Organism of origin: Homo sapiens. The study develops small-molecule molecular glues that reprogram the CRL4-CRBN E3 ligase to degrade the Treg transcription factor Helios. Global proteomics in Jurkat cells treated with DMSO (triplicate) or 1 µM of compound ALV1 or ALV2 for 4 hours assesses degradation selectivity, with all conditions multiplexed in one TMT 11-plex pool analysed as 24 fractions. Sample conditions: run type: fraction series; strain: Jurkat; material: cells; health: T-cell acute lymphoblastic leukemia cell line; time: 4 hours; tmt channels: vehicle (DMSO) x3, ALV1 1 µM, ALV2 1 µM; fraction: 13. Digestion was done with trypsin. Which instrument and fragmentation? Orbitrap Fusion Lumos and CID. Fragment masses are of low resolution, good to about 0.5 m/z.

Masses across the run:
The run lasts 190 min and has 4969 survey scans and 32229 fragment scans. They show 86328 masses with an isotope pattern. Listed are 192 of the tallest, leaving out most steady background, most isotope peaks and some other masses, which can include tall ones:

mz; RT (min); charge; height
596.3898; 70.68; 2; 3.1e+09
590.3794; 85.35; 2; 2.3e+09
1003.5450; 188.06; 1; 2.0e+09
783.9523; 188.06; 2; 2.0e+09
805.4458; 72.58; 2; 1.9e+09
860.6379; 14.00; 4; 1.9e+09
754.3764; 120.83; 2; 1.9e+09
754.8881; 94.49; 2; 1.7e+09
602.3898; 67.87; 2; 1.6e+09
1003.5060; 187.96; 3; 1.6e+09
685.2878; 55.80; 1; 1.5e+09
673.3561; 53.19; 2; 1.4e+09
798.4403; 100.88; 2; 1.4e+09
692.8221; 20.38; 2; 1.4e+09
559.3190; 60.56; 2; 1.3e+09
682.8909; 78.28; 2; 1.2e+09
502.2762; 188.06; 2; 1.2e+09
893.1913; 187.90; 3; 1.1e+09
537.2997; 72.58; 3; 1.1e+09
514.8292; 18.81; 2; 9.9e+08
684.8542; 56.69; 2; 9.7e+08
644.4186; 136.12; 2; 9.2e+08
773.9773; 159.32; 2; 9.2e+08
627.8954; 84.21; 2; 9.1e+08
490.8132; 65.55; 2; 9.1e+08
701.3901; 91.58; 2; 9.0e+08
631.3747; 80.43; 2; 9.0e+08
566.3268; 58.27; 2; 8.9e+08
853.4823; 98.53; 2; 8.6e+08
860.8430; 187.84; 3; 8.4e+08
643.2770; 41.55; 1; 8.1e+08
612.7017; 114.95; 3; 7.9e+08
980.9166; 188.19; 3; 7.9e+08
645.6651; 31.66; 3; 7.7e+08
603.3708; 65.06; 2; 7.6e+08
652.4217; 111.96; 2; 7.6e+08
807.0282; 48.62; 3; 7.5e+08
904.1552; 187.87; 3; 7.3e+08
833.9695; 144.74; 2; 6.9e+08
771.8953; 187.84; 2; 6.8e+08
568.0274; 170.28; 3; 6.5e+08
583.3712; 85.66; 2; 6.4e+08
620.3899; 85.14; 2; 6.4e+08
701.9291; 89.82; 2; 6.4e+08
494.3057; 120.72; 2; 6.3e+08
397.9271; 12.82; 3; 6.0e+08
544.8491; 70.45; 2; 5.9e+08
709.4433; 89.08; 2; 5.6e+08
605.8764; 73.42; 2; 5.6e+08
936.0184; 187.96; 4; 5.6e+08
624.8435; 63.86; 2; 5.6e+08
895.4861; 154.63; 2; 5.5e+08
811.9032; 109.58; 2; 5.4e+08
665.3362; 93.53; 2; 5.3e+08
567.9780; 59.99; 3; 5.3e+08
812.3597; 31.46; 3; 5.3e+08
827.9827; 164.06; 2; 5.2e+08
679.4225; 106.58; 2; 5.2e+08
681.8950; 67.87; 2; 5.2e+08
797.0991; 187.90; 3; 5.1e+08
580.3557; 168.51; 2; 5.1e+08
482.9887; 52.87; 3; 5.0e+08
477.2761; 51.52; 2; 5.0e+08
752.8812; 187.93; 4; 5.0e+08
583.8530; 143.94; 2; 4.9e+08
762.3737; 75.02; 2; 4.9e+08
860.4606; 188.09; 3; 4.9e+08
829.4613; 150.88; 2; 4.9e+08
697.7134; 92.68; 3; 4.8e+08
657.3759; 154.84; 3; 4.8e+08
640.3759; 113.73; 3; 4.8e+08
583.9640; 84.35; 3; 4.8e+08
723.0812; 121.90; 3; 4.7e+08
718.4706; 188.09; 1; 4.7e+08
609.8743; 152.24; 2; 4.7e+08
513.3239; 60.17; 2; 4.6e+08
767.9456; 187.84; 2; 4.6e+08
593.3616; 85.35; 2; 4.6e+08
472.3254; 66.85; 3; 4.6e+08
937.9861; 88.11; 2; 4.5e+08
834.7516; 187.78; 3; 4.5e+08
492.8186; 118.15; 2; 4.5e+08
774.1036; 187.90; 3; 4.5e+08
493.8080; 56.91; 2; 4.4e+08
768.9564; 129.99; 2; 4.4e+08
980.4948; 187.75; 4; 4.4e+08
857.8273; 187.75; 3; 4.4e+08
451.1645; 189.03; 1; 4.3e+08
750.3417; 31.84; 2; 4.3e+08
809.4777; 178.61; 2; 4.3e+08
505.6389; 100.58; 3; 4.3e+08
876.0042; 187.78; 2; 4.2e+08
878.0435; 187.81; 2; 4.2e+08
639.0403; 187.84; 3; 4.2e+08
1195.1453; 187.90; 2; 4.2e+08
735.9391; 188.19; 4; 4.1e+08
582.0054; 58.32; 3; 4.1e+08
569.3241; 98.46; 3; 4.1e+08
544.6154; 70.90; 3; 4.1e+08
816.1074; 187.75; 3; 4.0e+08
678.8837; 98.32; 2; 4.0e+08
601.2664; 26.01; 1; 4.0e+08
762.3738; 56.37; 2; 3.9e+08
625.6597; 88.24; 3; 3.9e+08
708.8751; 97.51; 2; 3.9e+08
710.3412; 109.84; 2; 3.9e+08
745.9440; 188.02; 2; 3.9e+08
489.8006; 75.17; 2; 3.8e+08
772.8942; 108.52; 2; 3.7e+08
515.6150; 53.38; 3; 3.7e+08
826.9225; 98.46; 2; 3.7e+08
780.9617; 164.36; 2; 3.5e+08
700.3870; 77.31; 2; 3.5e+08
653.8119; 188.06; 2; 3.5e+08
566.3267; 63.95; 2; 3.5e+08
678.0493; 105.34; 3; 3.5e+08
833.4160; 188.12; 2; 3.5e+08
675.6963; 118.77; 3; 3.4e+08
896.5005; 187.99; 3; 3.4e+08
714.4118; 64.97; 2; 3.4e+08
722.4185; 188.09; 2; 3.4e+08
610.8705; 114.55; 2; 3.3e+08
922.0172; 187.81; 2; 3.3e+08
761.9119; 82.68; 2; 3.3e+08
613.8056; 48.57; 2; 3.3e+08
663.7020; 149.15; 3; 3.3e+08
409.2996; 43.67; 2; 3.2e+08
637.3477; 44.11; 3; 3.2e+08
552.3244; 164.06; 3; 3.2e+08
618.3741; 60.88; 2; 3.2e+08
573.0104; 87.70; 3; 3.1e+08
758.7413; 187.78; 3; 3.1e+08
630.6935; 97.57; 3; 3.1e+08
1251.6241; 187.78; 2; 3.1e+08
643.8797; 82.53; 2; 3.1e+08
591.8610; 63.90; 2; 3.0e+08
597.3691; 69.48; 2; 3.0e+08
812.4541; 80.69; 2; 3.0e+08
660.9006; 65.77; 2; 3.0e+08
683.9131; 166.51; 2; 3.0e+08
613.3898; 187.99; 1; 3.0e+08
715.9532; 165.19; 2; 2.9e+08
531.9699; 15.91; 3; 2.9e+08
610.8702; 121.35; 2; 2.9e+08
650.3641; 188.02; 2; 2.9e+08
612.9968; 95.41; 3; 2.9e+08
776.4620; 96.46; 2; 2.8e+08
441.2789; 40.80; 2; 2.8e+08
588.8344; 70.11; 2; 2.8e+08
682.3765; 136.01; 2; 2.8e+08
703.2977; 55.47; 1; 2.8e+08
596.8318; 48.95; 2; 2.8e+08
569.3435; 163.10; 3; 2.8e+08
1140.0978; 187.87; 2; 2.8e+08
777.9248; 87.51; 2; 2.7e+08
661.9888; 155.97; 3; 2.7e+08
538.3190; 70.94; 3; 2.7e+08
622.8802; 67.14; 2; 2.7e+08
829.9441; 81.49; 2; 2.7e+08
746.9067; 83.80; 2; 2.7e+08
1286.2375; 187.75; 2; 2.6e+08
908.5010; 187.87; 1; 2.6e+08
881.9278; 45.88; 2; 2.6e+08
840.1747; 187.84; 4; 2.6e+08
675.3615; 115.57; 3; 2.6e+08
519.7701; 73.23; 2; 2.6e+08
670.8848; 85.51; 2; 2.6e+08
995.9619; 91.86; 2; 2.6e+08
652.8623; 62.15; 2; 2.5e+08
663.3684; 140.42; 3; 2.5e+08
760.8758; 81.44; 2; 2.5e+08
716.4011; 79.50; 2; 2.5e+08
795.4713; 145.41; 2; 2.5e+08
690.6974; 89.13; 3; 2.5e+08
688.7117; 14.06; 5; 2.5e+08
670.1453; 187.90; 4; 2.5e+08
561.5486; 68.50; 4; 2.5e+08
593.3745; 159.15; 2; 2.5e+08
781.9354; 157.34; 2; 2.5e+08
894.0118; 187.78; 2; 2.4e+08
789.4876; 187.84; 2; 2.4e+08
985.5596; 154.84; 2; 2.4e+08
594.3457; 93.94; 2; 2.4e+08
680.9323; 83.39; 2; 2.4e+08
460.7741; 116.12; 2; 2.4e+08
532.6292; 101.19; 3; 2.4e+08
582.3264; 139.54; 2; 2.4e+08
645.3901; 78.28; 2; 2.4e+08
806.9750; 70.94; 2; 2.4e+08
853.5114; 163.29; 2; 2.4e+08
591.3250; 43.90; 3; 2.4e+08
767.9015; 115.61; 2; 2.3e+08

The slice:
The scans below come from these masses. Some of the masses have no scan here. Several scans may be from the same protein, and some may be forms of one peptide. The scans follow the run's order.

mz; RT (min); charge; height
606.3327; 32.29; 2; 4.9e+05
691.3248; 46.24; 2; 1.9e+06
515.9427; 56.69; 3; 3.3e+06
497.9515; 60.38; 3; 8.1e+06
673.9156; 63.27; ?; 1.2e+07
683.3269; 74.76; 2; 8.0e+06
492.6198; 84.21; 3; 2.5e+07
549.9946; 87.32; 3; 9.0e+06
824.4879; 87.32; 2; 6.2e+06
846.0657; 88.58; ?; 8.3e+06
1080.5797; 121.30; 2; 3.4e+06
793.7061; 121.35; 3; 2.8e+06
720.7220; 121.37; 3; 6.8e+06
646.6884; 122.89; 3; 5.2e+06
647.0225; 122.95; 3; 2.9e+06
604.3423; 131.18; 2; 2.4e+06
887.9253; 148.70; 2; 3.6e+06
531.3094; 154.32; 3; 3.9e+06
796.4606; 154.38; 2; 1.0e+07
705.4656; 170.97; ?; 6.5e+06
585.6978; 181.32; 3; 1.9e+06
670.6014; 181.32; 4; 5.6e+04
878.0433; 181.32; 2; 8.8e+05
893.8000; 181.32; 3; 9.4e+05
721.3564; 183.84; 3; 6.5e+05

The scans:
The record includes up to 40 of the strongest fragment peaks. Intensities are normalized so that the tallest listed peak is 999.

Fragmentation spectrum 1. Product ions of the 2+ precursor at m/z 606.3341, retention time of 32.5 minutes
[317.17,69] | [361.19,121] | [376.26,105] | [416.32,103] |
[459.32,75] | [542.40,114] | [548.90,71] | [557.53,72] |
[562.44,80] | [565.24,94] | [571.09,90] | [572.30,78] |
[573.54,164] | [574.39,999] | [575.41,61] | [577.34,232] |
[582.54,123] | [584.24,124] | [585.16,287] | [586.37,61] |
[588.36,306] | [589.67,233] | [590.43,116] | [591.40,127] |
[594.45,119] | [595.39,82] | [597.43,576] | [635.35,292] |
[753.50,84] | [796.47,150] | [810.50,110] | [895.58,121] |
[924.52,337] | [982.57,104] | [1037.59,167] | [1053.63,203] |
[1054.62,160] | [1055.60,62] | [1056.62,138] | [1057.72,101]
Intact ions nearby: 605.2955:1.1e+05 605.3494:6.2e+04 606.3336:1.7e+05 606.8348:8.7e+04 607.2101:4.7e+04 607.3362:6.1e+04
Peak assignments:
| m/z | ion |
|---|---|
| 459.32 | y4 |
| 796.47 | y7 |
| 895.58 | y8 |
| 317.17 | b1 |
| 416.32 | b2 |
| 590.43 | b4 |
| 753.50 | b5 |
| 810.50 | b6 |
| 924.52 | b7 |
| 1037.59 | b8 |
| 562.44 | a4 |
| 597.43 | p-H2O++ |
Candidates:
#1 [+229.1629]-SVSSYGNIR	99%

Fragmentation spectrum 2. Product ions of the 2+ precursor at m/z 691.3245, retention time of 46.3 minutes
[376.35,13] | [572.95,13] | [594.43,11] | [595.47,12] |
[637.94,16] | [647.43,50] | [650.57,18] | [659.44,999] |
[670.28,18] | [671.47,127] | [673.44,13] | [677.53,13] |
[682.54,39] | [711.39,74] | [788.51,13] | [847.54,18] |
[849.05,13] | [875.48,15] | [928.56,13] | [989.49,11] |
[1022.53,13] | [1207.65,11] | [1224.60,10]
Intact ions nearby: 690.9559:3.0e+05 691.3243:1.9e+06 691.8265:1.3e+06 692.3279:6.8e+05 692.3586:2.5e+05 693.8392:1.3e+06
Peak assignments:
| m/z | ion |
|---|---|
| 711.39 | y6 |
| 671.47 | b3 |
| 875.48 | b5 |
| 1022.53 | b6 |
| 682.54 | p-H2O++ |
Candidates:
#1 [+229.1629]-YYDGFM[+15.9949]GQR	90%

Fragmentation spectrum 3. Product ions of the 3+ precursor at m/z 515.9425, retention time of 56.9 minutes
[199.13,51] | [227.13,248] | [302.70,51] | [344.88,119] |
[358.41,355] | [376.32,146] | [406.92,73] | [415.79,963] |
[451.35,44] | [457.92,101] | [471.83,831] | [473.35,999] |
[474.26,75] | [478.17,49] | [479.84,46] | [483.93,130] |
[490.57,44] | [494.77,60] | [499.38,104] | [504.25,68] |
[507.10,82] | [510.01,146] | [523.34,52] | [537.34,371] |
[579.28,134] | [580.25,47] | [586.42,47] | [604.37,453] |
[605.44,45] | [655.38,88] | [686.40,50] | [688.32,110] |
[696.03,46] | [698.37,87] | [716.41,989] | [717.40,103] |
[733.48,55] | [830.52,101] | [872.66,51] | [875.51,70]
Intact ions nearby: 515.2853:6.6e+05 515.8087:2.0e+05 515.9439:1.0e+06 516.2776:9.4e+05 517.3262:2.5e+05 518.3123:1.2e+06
Peak assignments:
| m/z | ion |
|---|---|
| 376.32 | y1 |
| 473.35 | y2 |
| 604.37 | y3 |
| 302.70 | y3++ |
| 733.48 | y4 |
| 830.52 | y5 |
| 415.79 | y5++ |
| 579.28 | b3 |
| 716.41 | b4 |
| 471.83 | b6++ |
| 537.34 | b7++ |
| 586.42 | y3-H2O |
| 698.37 | b4-H2O |
| 510.01 | p-H2O+++ |
| 580.25 | b3 13C |
| 605.44 | y3 13C |
| 717.40 | b4 13C |
Candidates:
#1 [+229.1629]-DFSHPQ[+0.9840]MPK[+229.1629]	99%

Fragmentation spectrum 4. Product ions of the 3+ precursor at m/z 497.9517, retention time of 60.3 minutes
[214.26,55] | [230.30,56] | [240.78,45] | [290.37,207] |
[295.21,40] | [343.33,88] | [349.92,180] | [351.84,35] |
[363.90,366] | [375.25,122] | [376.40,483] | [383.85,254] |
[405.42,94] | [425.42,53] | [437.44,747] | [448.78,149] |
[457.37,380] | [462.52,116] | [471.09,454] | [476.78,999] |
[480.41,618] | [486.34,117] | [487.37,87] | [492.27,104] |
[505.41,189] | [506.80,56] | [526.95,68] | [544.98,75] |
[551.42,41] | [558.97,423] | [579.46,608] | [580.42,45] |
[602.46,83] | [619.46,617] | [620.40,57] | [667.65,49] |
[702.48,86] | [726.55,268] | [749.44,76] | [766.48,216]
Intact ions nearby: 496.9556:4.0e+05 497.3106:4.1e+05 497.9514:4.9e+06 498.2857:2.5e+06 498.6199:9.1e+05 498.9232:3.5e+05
Peak assignments:
| m/z | ion |
|---|---|
| 376.40 | y1 |
| 505.41 | y2 |
| 619.46 | y3 |
| 766.48 | y4 |
| 383.85 | y4++ |
| 457.37 | y5++ |
| 506.80 | y6++ |
| 343.33 | b1 |
| 480.41 | b2 |
| 240.78 | b2++ |
| 579.46 | b3 |
| 290.37 | b3++ |
| 726.55 | b4 |
| 363.90 | b4++ |
| 437.44 | b5++ |
| 558.97 | b7++ |
| 602.46 | y3-NH3 |
| 749.44 | y4-NH3 |
| 551.42 | a3 |
| 492.27 | p-H2O+++ |
| 580.42 | b3 13C |
| 620.40 | y3 13C |
Candidates:
#1 [+229.1629]-IHVFM[+15.9949]NEK[+229.1629]	99%

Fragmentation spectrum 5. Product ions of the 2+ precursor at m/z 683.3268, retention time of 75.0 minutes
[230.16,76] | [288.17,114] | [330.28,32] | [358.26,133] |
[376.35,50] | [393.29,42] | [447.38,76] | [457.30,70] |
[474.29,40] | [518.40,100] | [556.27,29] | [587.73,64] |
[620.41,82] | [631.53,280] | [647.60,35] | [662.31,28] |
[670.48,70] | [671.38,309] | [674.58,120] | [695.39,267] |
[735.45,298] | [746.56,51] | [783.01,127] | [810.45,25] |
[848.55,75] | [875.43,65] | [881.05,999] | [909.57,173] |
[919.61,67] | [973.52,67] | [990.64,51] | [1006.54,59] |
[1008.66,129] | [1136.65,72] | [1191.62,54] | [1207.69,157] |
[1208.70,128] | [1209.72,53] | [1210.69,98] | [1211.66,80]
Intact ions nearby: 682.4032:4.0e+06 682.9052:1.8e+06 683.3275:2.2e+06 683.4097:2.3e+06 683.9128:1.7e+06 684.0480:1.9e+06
Compared with scan 2, the neutral mass is about 16.00 Da lighter. The peaks in common include scan 2's b3 and b5. Moved by the same mass: scan 2's b6 to 1006.54, y6 to 695.39.
Peak assignments:
| m/z | ion |
|---|---|
| 695.39 | y6 |
| 810.45 | y7 |
| 973.52 | y8 |
| 393.29 | b1 |
| 556.27 | b2 |
| 671.38 | b3 |
| 875.43 | b5 |
| 1006.54 | b6 |
| 1191.62 | b8 |
| 474.29 | y4-NH3 |
| 620.41 | y5-H2O |
| 674.58 | p-H2O++ |
Candidates:
#1 [+229.1629]-YYDGFMGQR	99%

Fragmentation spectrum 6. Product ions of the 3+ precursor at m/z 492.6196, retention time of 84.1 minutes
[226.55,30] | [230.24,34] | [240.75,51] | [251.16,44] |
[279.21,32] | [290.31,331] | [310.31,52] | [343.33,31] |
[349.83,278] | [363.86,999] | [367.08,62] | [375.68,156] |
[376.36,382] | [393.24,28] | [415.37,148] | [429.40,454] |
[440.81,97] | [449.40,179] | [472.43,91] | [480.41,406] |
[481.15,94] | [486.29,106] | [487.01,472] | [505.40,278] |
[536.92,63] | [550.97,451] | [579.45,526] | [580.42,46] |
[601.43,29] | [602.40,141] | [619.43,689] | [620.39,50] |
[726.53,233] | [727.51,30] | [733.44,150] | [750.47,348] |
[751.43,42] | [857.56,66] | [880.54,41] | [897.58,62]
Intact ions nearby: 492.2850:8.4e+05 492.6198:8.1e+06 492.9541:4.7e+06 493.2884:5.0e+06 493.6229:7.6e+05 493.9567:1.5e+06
Against scan 4, the neutral mass is about 16.00 Da lighter. Shared peaks include scan 4's b2++, b3, b3++, b4, b4++, y1, y2 and y3. Moved by the same mass, divided by the ion's charge: scan 4's b5++ to 429.40, b7++ to 550.97, y4 to 750.47, y4++ to 375.68, y5++ to 449.40.
Peak assignments:
| m/z | ion |
|---|---|
| 376.36 | y1 |
| 505.40 | y2 |
| 619.43 | y3 |
| 310.31 | y3++ |
| 750.47 | y4 |
| 375.68 | y4++ |
| 897.58 | y5 |
| 449.40 | y5++ |
| 343.33 | b1 |
| 480.41 | b2 |
| 240.75 | b2++ |
| 579.45 | b3 |
| 290.31 | b3++ |
| 726.53 | b4 |
| 363.86 | b4++ |
| 857.56 | b5 |
| 429.40 | b5++ |
| 486.29 | b6++ |
| 550.97 | b7++ |
| 601.43 | y3-H2O |
| 602.40 | y3-NH3 |
| 733.44 | y4-NH3 |
| 880.54 | y5-NH3 |
| 487.01 | p-H2O+++ |
| 580.42 | b3 13C |
| 620.39 | y3 13C |
| 727.51 | b4 13C |
| 751.43 | y4 13C |
Candidates:
#1 [+229.1629]-IHVFMNEK[+229.1629]	99%

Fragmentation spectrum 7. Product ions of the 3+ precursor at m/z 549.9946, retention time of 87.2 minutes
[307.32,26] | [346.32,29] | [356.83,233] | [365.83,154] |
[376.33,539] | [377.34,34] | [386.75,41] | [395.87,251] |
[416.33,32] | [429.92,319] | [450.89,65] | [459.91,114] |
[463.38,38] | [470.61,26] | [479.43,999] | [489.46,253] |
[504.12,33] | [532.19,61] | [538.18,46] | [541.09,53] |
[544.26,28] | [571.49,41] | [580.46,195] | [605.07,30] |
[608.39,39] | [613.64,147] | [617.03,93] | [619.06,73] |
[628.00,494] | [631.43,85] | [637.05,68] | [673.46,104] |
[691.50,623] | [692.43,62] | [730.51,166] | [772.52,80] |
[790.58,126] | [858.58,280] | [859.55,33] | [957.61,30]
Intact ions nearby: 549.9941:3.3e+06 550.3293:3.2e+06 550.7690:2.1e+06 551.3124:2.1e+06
Peak assignments:
| m/z | ion |
|---|---|
| 376.33 | y1 |
| 489.46 | y2 |
| 691.50 | y4 |
| 346.32 | y4++ |
| 790.58 | y5 |
| 395.87 | y5++ |
| 459.91 | y6++ |
| 631.43 | b5 |
| 730.51 | b6 |
| 365.83 | b6++ |
| 858.58 | b7 |
| 429.92 | b7++ |
| 957.61 | b8 |
| 479.43 | b8++ |
| 580.46 | b10++ |
| 637.05 | b11++ |
| 673.46 | y4-H2O |
| 772.52 | y5-H2O |
| 450.89 | y6-H2O++ |
| 356.83 | b6-H2O++ |
| 571.49 | b10-H2O++ |
| 628.00 | b11-H2O++ |
| 377.34 | y1 13C |
| 692.43 | y4 13C |
| 859.55 | b7 13C |
Candidates:
#1 [+229.1629]-GGSISVQVN[+0.9840]SIK[+229.1629]	95%

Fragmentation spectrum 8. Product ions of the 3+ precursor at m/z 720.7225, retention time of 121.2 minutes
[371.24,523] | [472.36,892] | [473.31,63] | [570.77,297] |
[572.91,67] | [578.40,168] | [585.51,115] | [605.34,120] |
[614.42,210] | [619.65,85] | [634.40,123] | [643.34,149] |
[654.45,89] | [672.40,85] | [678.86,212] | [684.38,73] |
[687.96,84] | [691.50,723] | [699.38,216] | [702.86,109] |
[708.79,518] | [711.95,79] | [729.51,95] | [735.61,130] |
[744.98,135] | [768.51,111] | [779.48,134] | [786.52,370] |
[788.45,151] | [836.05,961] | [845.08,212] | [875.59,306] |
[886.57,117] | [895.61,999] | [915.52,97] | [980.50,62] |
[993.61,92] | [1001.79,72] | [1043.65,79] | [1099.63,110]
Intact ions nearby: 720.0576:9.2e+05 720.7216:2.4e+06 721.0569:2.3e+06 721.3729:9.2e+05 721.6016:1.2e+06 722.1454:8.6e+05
Peak assignments:
| m/z | ion |
|---|---|
| 371.24 | y3 |
| 472.36 | y4 |
| 585.51 | y5 |
| 672.40 | y6 |
| 729.51 | y7 |
| 786.52 | y8 |
| 915.52 | y9 |
| 643.34 | y13++ |
| 735.61 | y15++ |
| 578.40 | b3 |
| 691.50 | b4 |
| 875.59 | b6 |
| 1043.65 | b8 |
| 572.91 | b9++ |
| 687.96 | b11++ |
| 744.98 | b13++ |
| 845.08 | b15++ |
| 895.61 | b16++ |
| 993.61 | b18++ |
| 654.45 | y6-H2O |
| 768.51 | y8-H2O |
| 1099.63 | y11-H2O |
| 634.40 | y13-H2O++ |
| 614.42 | b10-H2O++ |
| 779.48 | b14-H2O++ |
| 836.05 | b15-H2O++ |
| 886.57 | b16-H2O++ |
| 788.45 | b5 or b14++ |
| 473.31 | y4 13C |
Candidates:
#1 [+229.1629]-NYALPSPATTEGGSLTPVR	99%

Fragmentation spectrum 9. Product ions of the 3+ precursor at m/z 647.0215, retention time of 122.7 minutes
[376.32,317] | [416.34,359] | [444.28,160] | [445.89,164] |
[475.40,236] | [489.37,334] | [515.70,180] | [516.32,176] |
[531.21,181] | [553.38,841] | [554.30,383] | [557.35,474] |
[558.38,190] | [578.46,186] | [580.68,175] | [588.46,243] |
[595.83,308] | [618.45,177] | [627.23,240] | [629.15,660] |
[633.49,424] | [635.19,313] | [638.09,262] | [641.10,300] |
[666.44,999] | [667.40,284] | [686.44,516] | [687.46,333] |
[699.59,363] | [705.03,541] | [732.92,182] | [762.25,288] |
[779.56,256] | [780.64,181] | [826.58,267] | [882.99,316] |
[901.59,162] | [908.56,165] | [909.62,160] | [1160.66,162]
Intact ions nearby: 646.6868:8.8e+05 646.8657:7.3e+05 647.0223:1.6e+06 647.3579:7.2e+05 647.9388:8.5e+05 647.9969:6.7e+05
Peak assignments:
| m/z | ion |
|---|---|
| 416.34 | y3 |
| 553.38 | y4 |
| 666.44 | y5 |
| 779.56 | y6 |
| 908.56 | y7 |
| 627.23 | y10++ |
| 444.28 | b2 |
| 557.35 | b3 |
| 686.44 | b4 |
| 901.59 | b6 |
| 515.70 | b7++ |
| 580.68 | b8++ |
| 762.25 | b11++ |
| 445.89 | y7-H2O++ |
| 641.10 | p-H2O+++ |
| 554.30 | y4 13C |
| 558.38 | b3 13C |
| 667.40 | y5 13C |
Candidates:
#1 [+229.1629]-DVIESQEELIHQLR with an M+1 precursor	75%
#2 [+229.1629]-DVIESQ[+0.9840]EELIHQLR	20%
The 1 Da shift has two readings: isotope or deamidation.

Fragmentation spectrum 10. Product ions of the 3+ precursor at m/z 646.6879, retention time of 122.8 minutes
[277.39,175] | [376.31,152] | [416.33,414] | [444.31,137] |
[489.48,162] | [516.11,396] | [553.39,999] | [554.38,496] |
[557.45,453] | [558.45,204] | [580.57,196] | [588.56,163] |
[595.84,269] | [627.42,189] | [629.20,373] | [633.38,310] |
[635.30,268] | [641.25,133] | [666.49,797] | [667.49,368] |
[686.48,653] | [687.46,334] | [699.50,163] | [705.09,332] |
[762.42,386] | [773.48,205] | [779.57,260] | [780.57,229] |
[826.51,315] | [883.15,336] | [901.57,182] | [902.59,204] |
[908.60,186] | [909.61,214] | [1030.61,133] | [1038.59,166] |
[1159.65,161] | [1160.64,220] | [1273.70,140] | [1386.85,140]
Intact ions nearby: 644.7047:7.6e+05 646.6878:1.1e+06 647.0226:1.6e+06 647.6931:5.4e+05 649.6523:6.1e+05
Peak assignments:
| m/z | ion |
|---|---|
| 416.33 | y3 |
| 553.39 | y4 |
| 277.39 | y4++ |
| 666.49 | y5 |
| 779.57 | y6 |
| 908.60 | y7 |
| 444.31 | b2 |
| 557.45 | b3 |
| 686.48 | b4 |
| 773.48 | b5 |
| 901.57 | b6 |
| 1030.61 | b7 |
| 516.11 | b7++ |
| 1159.65 | b8 |
| 580.57 | b8++ |
| 558.45 | b3 13C |
| 667.49 | y5 13C |
| 687.46 | b4 13C |
Candidates:
#1 [+229.1629]-DVIESQEELIHQLR	99%

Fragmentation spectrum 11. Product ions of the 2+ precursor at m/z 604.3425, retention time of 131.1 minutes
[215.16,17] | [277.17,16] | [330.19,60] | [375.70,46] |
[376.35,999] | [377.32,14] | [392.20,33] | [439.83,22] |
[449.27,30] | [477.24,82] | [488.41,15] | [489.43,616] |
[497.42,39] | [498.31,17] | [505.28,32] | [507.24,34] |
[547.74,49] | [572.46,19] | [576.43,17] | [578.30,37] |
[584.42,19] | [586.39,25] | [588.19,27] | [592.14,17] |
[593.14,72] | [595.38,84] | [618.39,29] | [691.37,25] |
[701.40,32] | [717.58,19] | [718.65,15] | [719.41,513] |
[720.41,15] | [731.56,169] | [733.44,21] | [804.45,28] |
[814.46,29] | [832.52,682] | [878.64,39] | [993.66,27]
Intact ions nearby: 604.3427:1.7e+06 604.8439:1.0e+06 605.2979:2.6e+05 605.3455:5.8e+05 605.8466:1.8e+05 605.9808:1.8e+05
Peak assignments:
| m/z | ion |
|---|---|
| 376.35 | y1 |
| 489.43 | y2 |
| 731.56 | y4 |
| 878.64 | y5 |
| 439.83 | y5++ |
| 993.66 | y6 |
| 497.42 | y6++ |
| 215.16 | b2 |
| 330.19 | b3 |
| 477.24 | b4 |
| 719.41 | b6 |
| 832.52 | b7 |
| 701.40 | b6-H2O |
| 814.46 | b7-H2O |
| 449.27 | a4 |
| 578.30 | a5 |
| 691.37 | a6 |
| 804.45 | a7 |
| 595.38 | p-H2O++ |
| 377.32 | y1 13C |
| 720.41 | b6 13C |
Candidates:
#1 DVDFELIK[+229.1629]	98%

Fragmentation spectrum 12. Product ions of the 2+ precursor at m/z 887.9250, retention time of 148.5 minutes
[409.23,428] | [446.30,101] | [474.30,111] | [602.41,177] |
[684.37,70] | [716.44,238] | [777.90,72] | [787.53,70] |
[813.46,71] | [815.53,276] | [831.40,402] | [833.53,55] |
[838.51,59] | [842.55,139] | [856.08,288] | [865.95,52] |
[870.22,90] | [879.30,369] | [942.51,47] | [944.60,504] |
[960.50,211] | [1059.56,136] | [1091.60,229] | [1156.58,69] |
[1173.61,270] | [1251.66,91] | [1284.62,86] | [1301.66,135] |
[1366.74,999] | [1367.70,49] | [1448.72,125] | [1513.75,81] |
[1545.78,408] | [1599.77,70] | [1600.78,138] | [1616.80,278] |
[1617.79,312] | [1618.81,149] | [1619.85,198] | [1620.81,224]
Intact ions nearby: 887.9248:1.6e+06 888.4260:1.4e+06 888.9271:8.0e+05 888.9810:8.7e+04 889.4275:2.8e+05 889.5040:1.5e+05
Peak assignments:
| m/z | ion |
|---|---|
| 409.23 | y3 |
| 684.37 | y5 |
| 831.40 | y6 |
| 960.50 | y7 |
| 1059.56 | y8 |
| 1173.61 | y9 |
| 1301.66 | y10 |
| 1448.72 | y11 |
| 474.30 | b2 |
| 602.41 | b3 |
| 716.44 | b4 |
| 815.53 | b5 |
| 944.60 | b6 |
| 1091.60 | b7 |
| 1251.66 | b8 |
| 1366.74 | b9 |
| 1513.75 | b10 |
| 1600.78 | b11 |
| 813.46 | y6-H2O |
| 942.51 | y7-H2O |
| 1156.58 | y9-NH3 |
| 1284.62 | y10-NH3 |
| 446.30 | a2 |
| 787.53 | a5 |
| 879.30 | p-H2O++ |
| 1367.70 | b9 13C |
Candidates:
#1 [+229.1629]-PFQNVEFC[+57.0215]DFSR	99%

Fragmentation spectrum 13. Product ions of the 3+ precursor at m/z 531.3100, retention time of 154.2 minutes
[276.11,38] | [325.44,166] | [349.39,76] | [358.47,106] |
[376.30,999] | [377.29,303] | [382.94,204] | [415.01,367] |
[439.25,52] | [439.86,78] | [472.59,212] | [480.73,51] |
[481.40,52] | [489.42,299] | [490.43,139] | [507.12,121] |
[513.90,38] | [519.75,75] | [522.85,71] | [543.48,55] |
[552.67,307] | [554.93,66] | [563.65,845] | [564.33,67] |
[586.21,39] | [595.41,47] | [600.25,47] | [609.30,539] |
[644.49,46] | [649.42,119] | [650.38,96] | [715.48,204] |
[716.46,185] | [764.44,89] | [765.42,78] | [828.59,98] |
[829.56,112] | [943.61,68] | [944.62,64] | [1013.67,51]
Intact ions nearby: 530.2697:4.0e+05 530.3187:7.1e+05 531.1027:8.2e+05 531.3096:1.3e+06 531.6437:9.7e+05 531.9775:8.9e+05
Peak assignments:
| m/z | ion |
|---|---|
| 376.30 | y1 |
| 489.42 | y2 |
| 649.42 | y3 |
| 325.44 | y3++ |
| 764.44 | y4 |
| 382.94 | y4++ |
| 439.25 | y5++ |
| 644.49 | b4 |
| 715.48 | b5 |
| 358.47 | b5++ |
| 828.59 | b6 |
| 415.01 | b6++ |
| 943.61 | b7 |
| 472.59 | b7++ |
| 552.67 | b8++ |
| 609.30 | b9++ |
| 349.39 | b5-H2O++ |
| 377.29 | y1 13C |
Candidates:
#1 [+229.1629]-AIETALDC[+57.0215]LK[+229.1629]	99%

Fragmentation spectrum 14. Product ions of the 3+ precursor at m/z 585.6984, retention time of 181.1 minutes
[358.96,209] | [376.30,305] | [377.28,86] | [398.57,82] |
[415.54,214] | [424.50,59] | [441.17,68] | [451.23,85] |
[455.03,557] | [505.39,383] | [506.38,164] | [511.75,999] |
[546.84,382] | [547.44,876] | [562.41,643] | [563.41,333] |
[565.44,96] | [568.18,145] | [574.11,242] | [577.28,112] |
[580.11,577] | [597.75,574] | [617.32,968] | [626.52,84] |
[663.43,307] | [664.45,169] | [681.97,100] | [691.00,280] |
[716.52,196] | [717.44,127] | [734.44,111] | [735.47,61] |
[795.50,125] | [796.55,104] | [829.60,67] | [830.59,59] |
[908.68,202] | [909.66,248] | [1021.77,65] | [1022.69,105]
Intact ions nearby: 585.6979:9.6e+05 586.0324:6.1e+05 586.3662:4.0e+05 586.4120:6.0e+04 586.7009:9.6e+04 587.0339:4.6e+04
Peak assignments:
| m/z | ion |
|---|---|
| 376.30 | y1 |
| 505.39 | y2 |
| 562.41 | y3 |
| 663.43 | y4 |
| 734.44 | y5 |
| 424.50 | y6++ |
| 795.50 | b6 |
| 398.57 | b6++ |
| 908.68 | b7 |
| 455.03 | b7++ |
| 1021.77 | b8 |
| 511.75 | b8++ |
| 546.84 | b9++ |
| 597.75 | b10++ |
| 716.52 | y5-H2O |
| 829.60 | y6-H2O |
| 415.54 | y6-H2O++ |
| 580.11 | p-H2O+++ |
| 377.28 | y1 13C |
| 506.38 | y2 13C |
| 664.45 | y4 13C |
| 735.47 | y5 13C |
Candidates:
#1 [+229.1629]-INLPAGILATGEK[+229.1629]	99%

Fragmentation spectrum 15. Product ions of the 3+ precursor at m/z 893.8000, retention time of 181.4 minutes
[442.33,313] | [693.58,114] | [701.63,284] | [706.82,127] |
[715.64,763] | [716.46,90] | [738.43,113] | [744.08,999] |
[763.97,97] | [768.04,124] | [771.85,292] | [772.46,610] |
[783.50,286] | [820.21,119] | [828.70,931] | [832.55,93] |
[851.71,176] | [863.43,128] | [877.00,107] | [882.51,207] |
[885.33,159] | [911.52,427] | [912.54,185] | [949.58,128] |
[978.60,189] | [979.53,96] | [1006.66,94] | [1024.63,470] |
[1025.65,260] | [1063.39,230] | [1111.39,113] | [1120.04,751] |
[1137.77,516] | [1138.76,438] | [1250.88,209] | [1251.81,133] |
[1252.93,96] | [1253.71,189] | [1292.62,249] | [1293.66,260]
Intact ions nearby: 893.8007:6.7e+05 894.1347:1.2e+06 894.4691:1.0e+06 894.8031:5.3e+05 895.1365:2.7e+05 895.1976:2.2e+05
Peak assignments:
| m/z | ion |
|---|---|
| 442.33 | y4 |
| 783.50 | y7 |
| 911.52 | y8 |
| 1024.63 | y9 |
| 1137.77 | y10 |
| 1250.88 | y11 |
| 851.71 | y15++ |
| 863.43 | b5 |
| 978.60 | b6 |
| 1292.62 | b9 |
| 715.64 | b10++ |
| 771.85 | b11++ |
| 828.70 | b12++ |
| 885.33 | b13++ |
| 1063.39 | b16++ |
| 1120.04 | b17++ |
| 912.54 | y8 13C |
| 979.53 | b6 13C |
| 1025.65 | y9 13C |
| 1138.76 | y10 13C |
| 1251.81 | y11 13C |
Candidates:
#1 [+229.1629]-QWGFDDEANHLLLQNNLPAVR	99%

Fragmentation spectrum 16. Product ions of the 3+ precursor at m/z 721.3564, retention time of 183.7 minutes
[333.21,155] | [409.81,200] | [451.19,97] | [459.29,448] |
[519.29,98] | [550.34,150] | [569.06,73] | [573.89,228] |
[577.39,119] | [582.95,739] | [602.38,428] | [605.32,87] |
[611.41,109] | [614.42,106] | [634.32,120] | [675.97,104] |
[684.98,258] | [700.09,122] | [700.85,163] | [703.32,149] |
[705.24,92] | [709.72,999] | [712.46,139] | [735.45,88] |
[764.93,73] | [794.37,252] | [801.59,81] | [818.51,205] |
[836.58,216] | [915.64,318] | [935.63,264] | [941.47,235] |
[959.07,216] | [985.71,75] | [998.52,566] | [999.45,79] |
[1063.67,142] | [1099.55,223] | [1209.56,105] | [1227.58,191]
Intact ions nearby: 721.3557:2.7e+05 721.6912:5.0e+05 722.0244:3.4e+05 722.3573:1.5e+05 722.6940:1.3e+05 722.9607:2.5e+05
Peak assignments:
| m/z | ion |
|---|---|
| 333.21 | y3 |
| 519.29 | y4 |
| 634.32 | y5 |
| 794.37 | y6 |
| 941.47 | y7 |
| 998.52 | y8 |
| 1099.55 | y9 |
| 550.34 | y9++ |
| 1227.58 | y10 |
| 614.42 | y10++ |
| 577.39 | b3 |
| 735.45 | b5 |
| 836.58 | b6 |
| 935.63 | b7 |
| 1063.67 | b8 |
| 582.95 | b9++ |
| 611.41 | b10++ |
| 684.98 | b11++ |
| 764.93 | b12++ |
| 915.64 | b14++ |
| 959.07 | b15++ |
| 1209.56 | y10-H2O |
| 605.32 | y10-H2O++ |
| 818.51 | b6-H2O |
| 573.89 | b9-H2O++ |
| 602.38 | b10-H2O++ |
| 675.97 | b11-H2O++ |
| 985.71 | b16-H2O++ |
| 999.45 | y8 13C |
Candidates:
#1 [+229.1629]-SFISATVQTGFC[+57.0215]DWSAR	99%

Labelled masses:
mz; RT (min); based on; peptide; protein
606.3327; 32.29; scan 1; [+229.1629]-SVSSYGNIR; RPTOR
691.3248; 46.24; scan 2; [+229.1629]-YYDGFM[+15.9949]GQR; RPTOR
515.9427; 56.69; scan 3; [+229.1629]-DFSHPQ[+0.9840]MPK[+229.1629]; CCT5
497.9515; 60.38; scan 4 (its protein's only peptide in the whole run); [+229.1629]-IHVFM[+15.9949]NEK[+229.1629]; WDR76 (rests on one peptide)
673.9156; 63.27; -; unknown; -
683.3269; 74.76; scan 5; [+229.1629]-YYDGFMGQR; RPTOR
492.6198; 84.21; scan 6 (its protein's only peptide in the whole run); [+229.1629]-IHVFMNEK[+229.1629]; WDR76 (rests on one peptide)
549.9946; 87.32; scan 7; [+229.1629]-GGSISVQVN[+0.9840]SIK[+229.1629]; NOLC1
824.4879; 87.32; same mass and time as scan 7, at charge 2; [+229.1629]-GGSISVQVN[+0.9840]SIK[+229.1629]; NOLC1
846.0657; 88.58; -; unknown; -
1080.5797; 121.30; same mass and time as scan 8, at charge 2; [+229.1629]-NYALPSPATTEGGSLTPVR; RPTOR
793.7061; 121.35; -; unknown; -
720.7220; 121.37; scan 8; [+229.1629]-NYALPSPATTEGGSLTPVR; RPTOR
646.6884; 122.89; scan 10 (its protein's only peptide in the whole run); [+229.1629]-DVIESQEELIHQLR; SPATA24 (rests on one peptide)
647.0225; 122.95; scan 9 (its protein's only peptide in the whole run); [+229.1629]-DVIESQEELIHQLR with an M+1 precursor (uncertain); SPATA24 (rests on one peptide)
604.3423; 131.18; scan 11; DVDFELIK[+229.1629]; CCT5
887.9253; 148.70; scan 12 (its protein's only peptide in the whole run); [+229.1629]-PFQNVEFC[+57.0215]DFSR; R3HCC1L (rests on one peptide)
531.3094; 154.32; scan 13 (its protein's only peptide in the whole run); [+229.1629]-AIETALDC[+57.0215]LK[+229.1629]; TRRAP (rests on one peptide)
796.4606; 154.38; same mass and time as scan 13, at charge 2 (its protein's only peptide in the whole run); [+229.1629]-AIETALDC[+57.0215]LK[+229.1629]; TRRAP (rests on one peptide)
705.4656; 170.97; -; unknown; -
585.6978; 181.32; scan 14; [+229.1629]-INLPAGILATGEK[+229.1629]; CDK13
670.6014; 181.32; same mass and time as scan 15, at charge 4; [+229.1629]-QWGFDDEANHLLLQNNLPAVR; CCT5
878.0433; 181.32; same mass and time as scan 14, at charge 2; [+229.1629]-INLPAGILATGEK[+229.1629]; CDK13
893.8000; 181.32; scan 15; [+229.1629]-QWGFDDEANHLLLQNNLPAVR; CCT5
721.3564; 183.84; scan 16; [+229.1629]-SFISATVQTGFC[+57.0215]DWSAR; RPTOR

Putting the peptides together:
- Scans 1, 2, 5, 8 and 16: 4 peptides of Regulatory-associated protein of mTOR (RPTOR, Q8N122). These scans cover residues 691-709, 719-727, 949-965 and 1292-1300 of its 1335 residues.
- Scans 3, 11 and 15: 3 peptides of T-complex protein 1 subunit epsilon (CCT5, P48643). These scans cover residues 203-210, 233-241 and 303-323 of its 541 residues.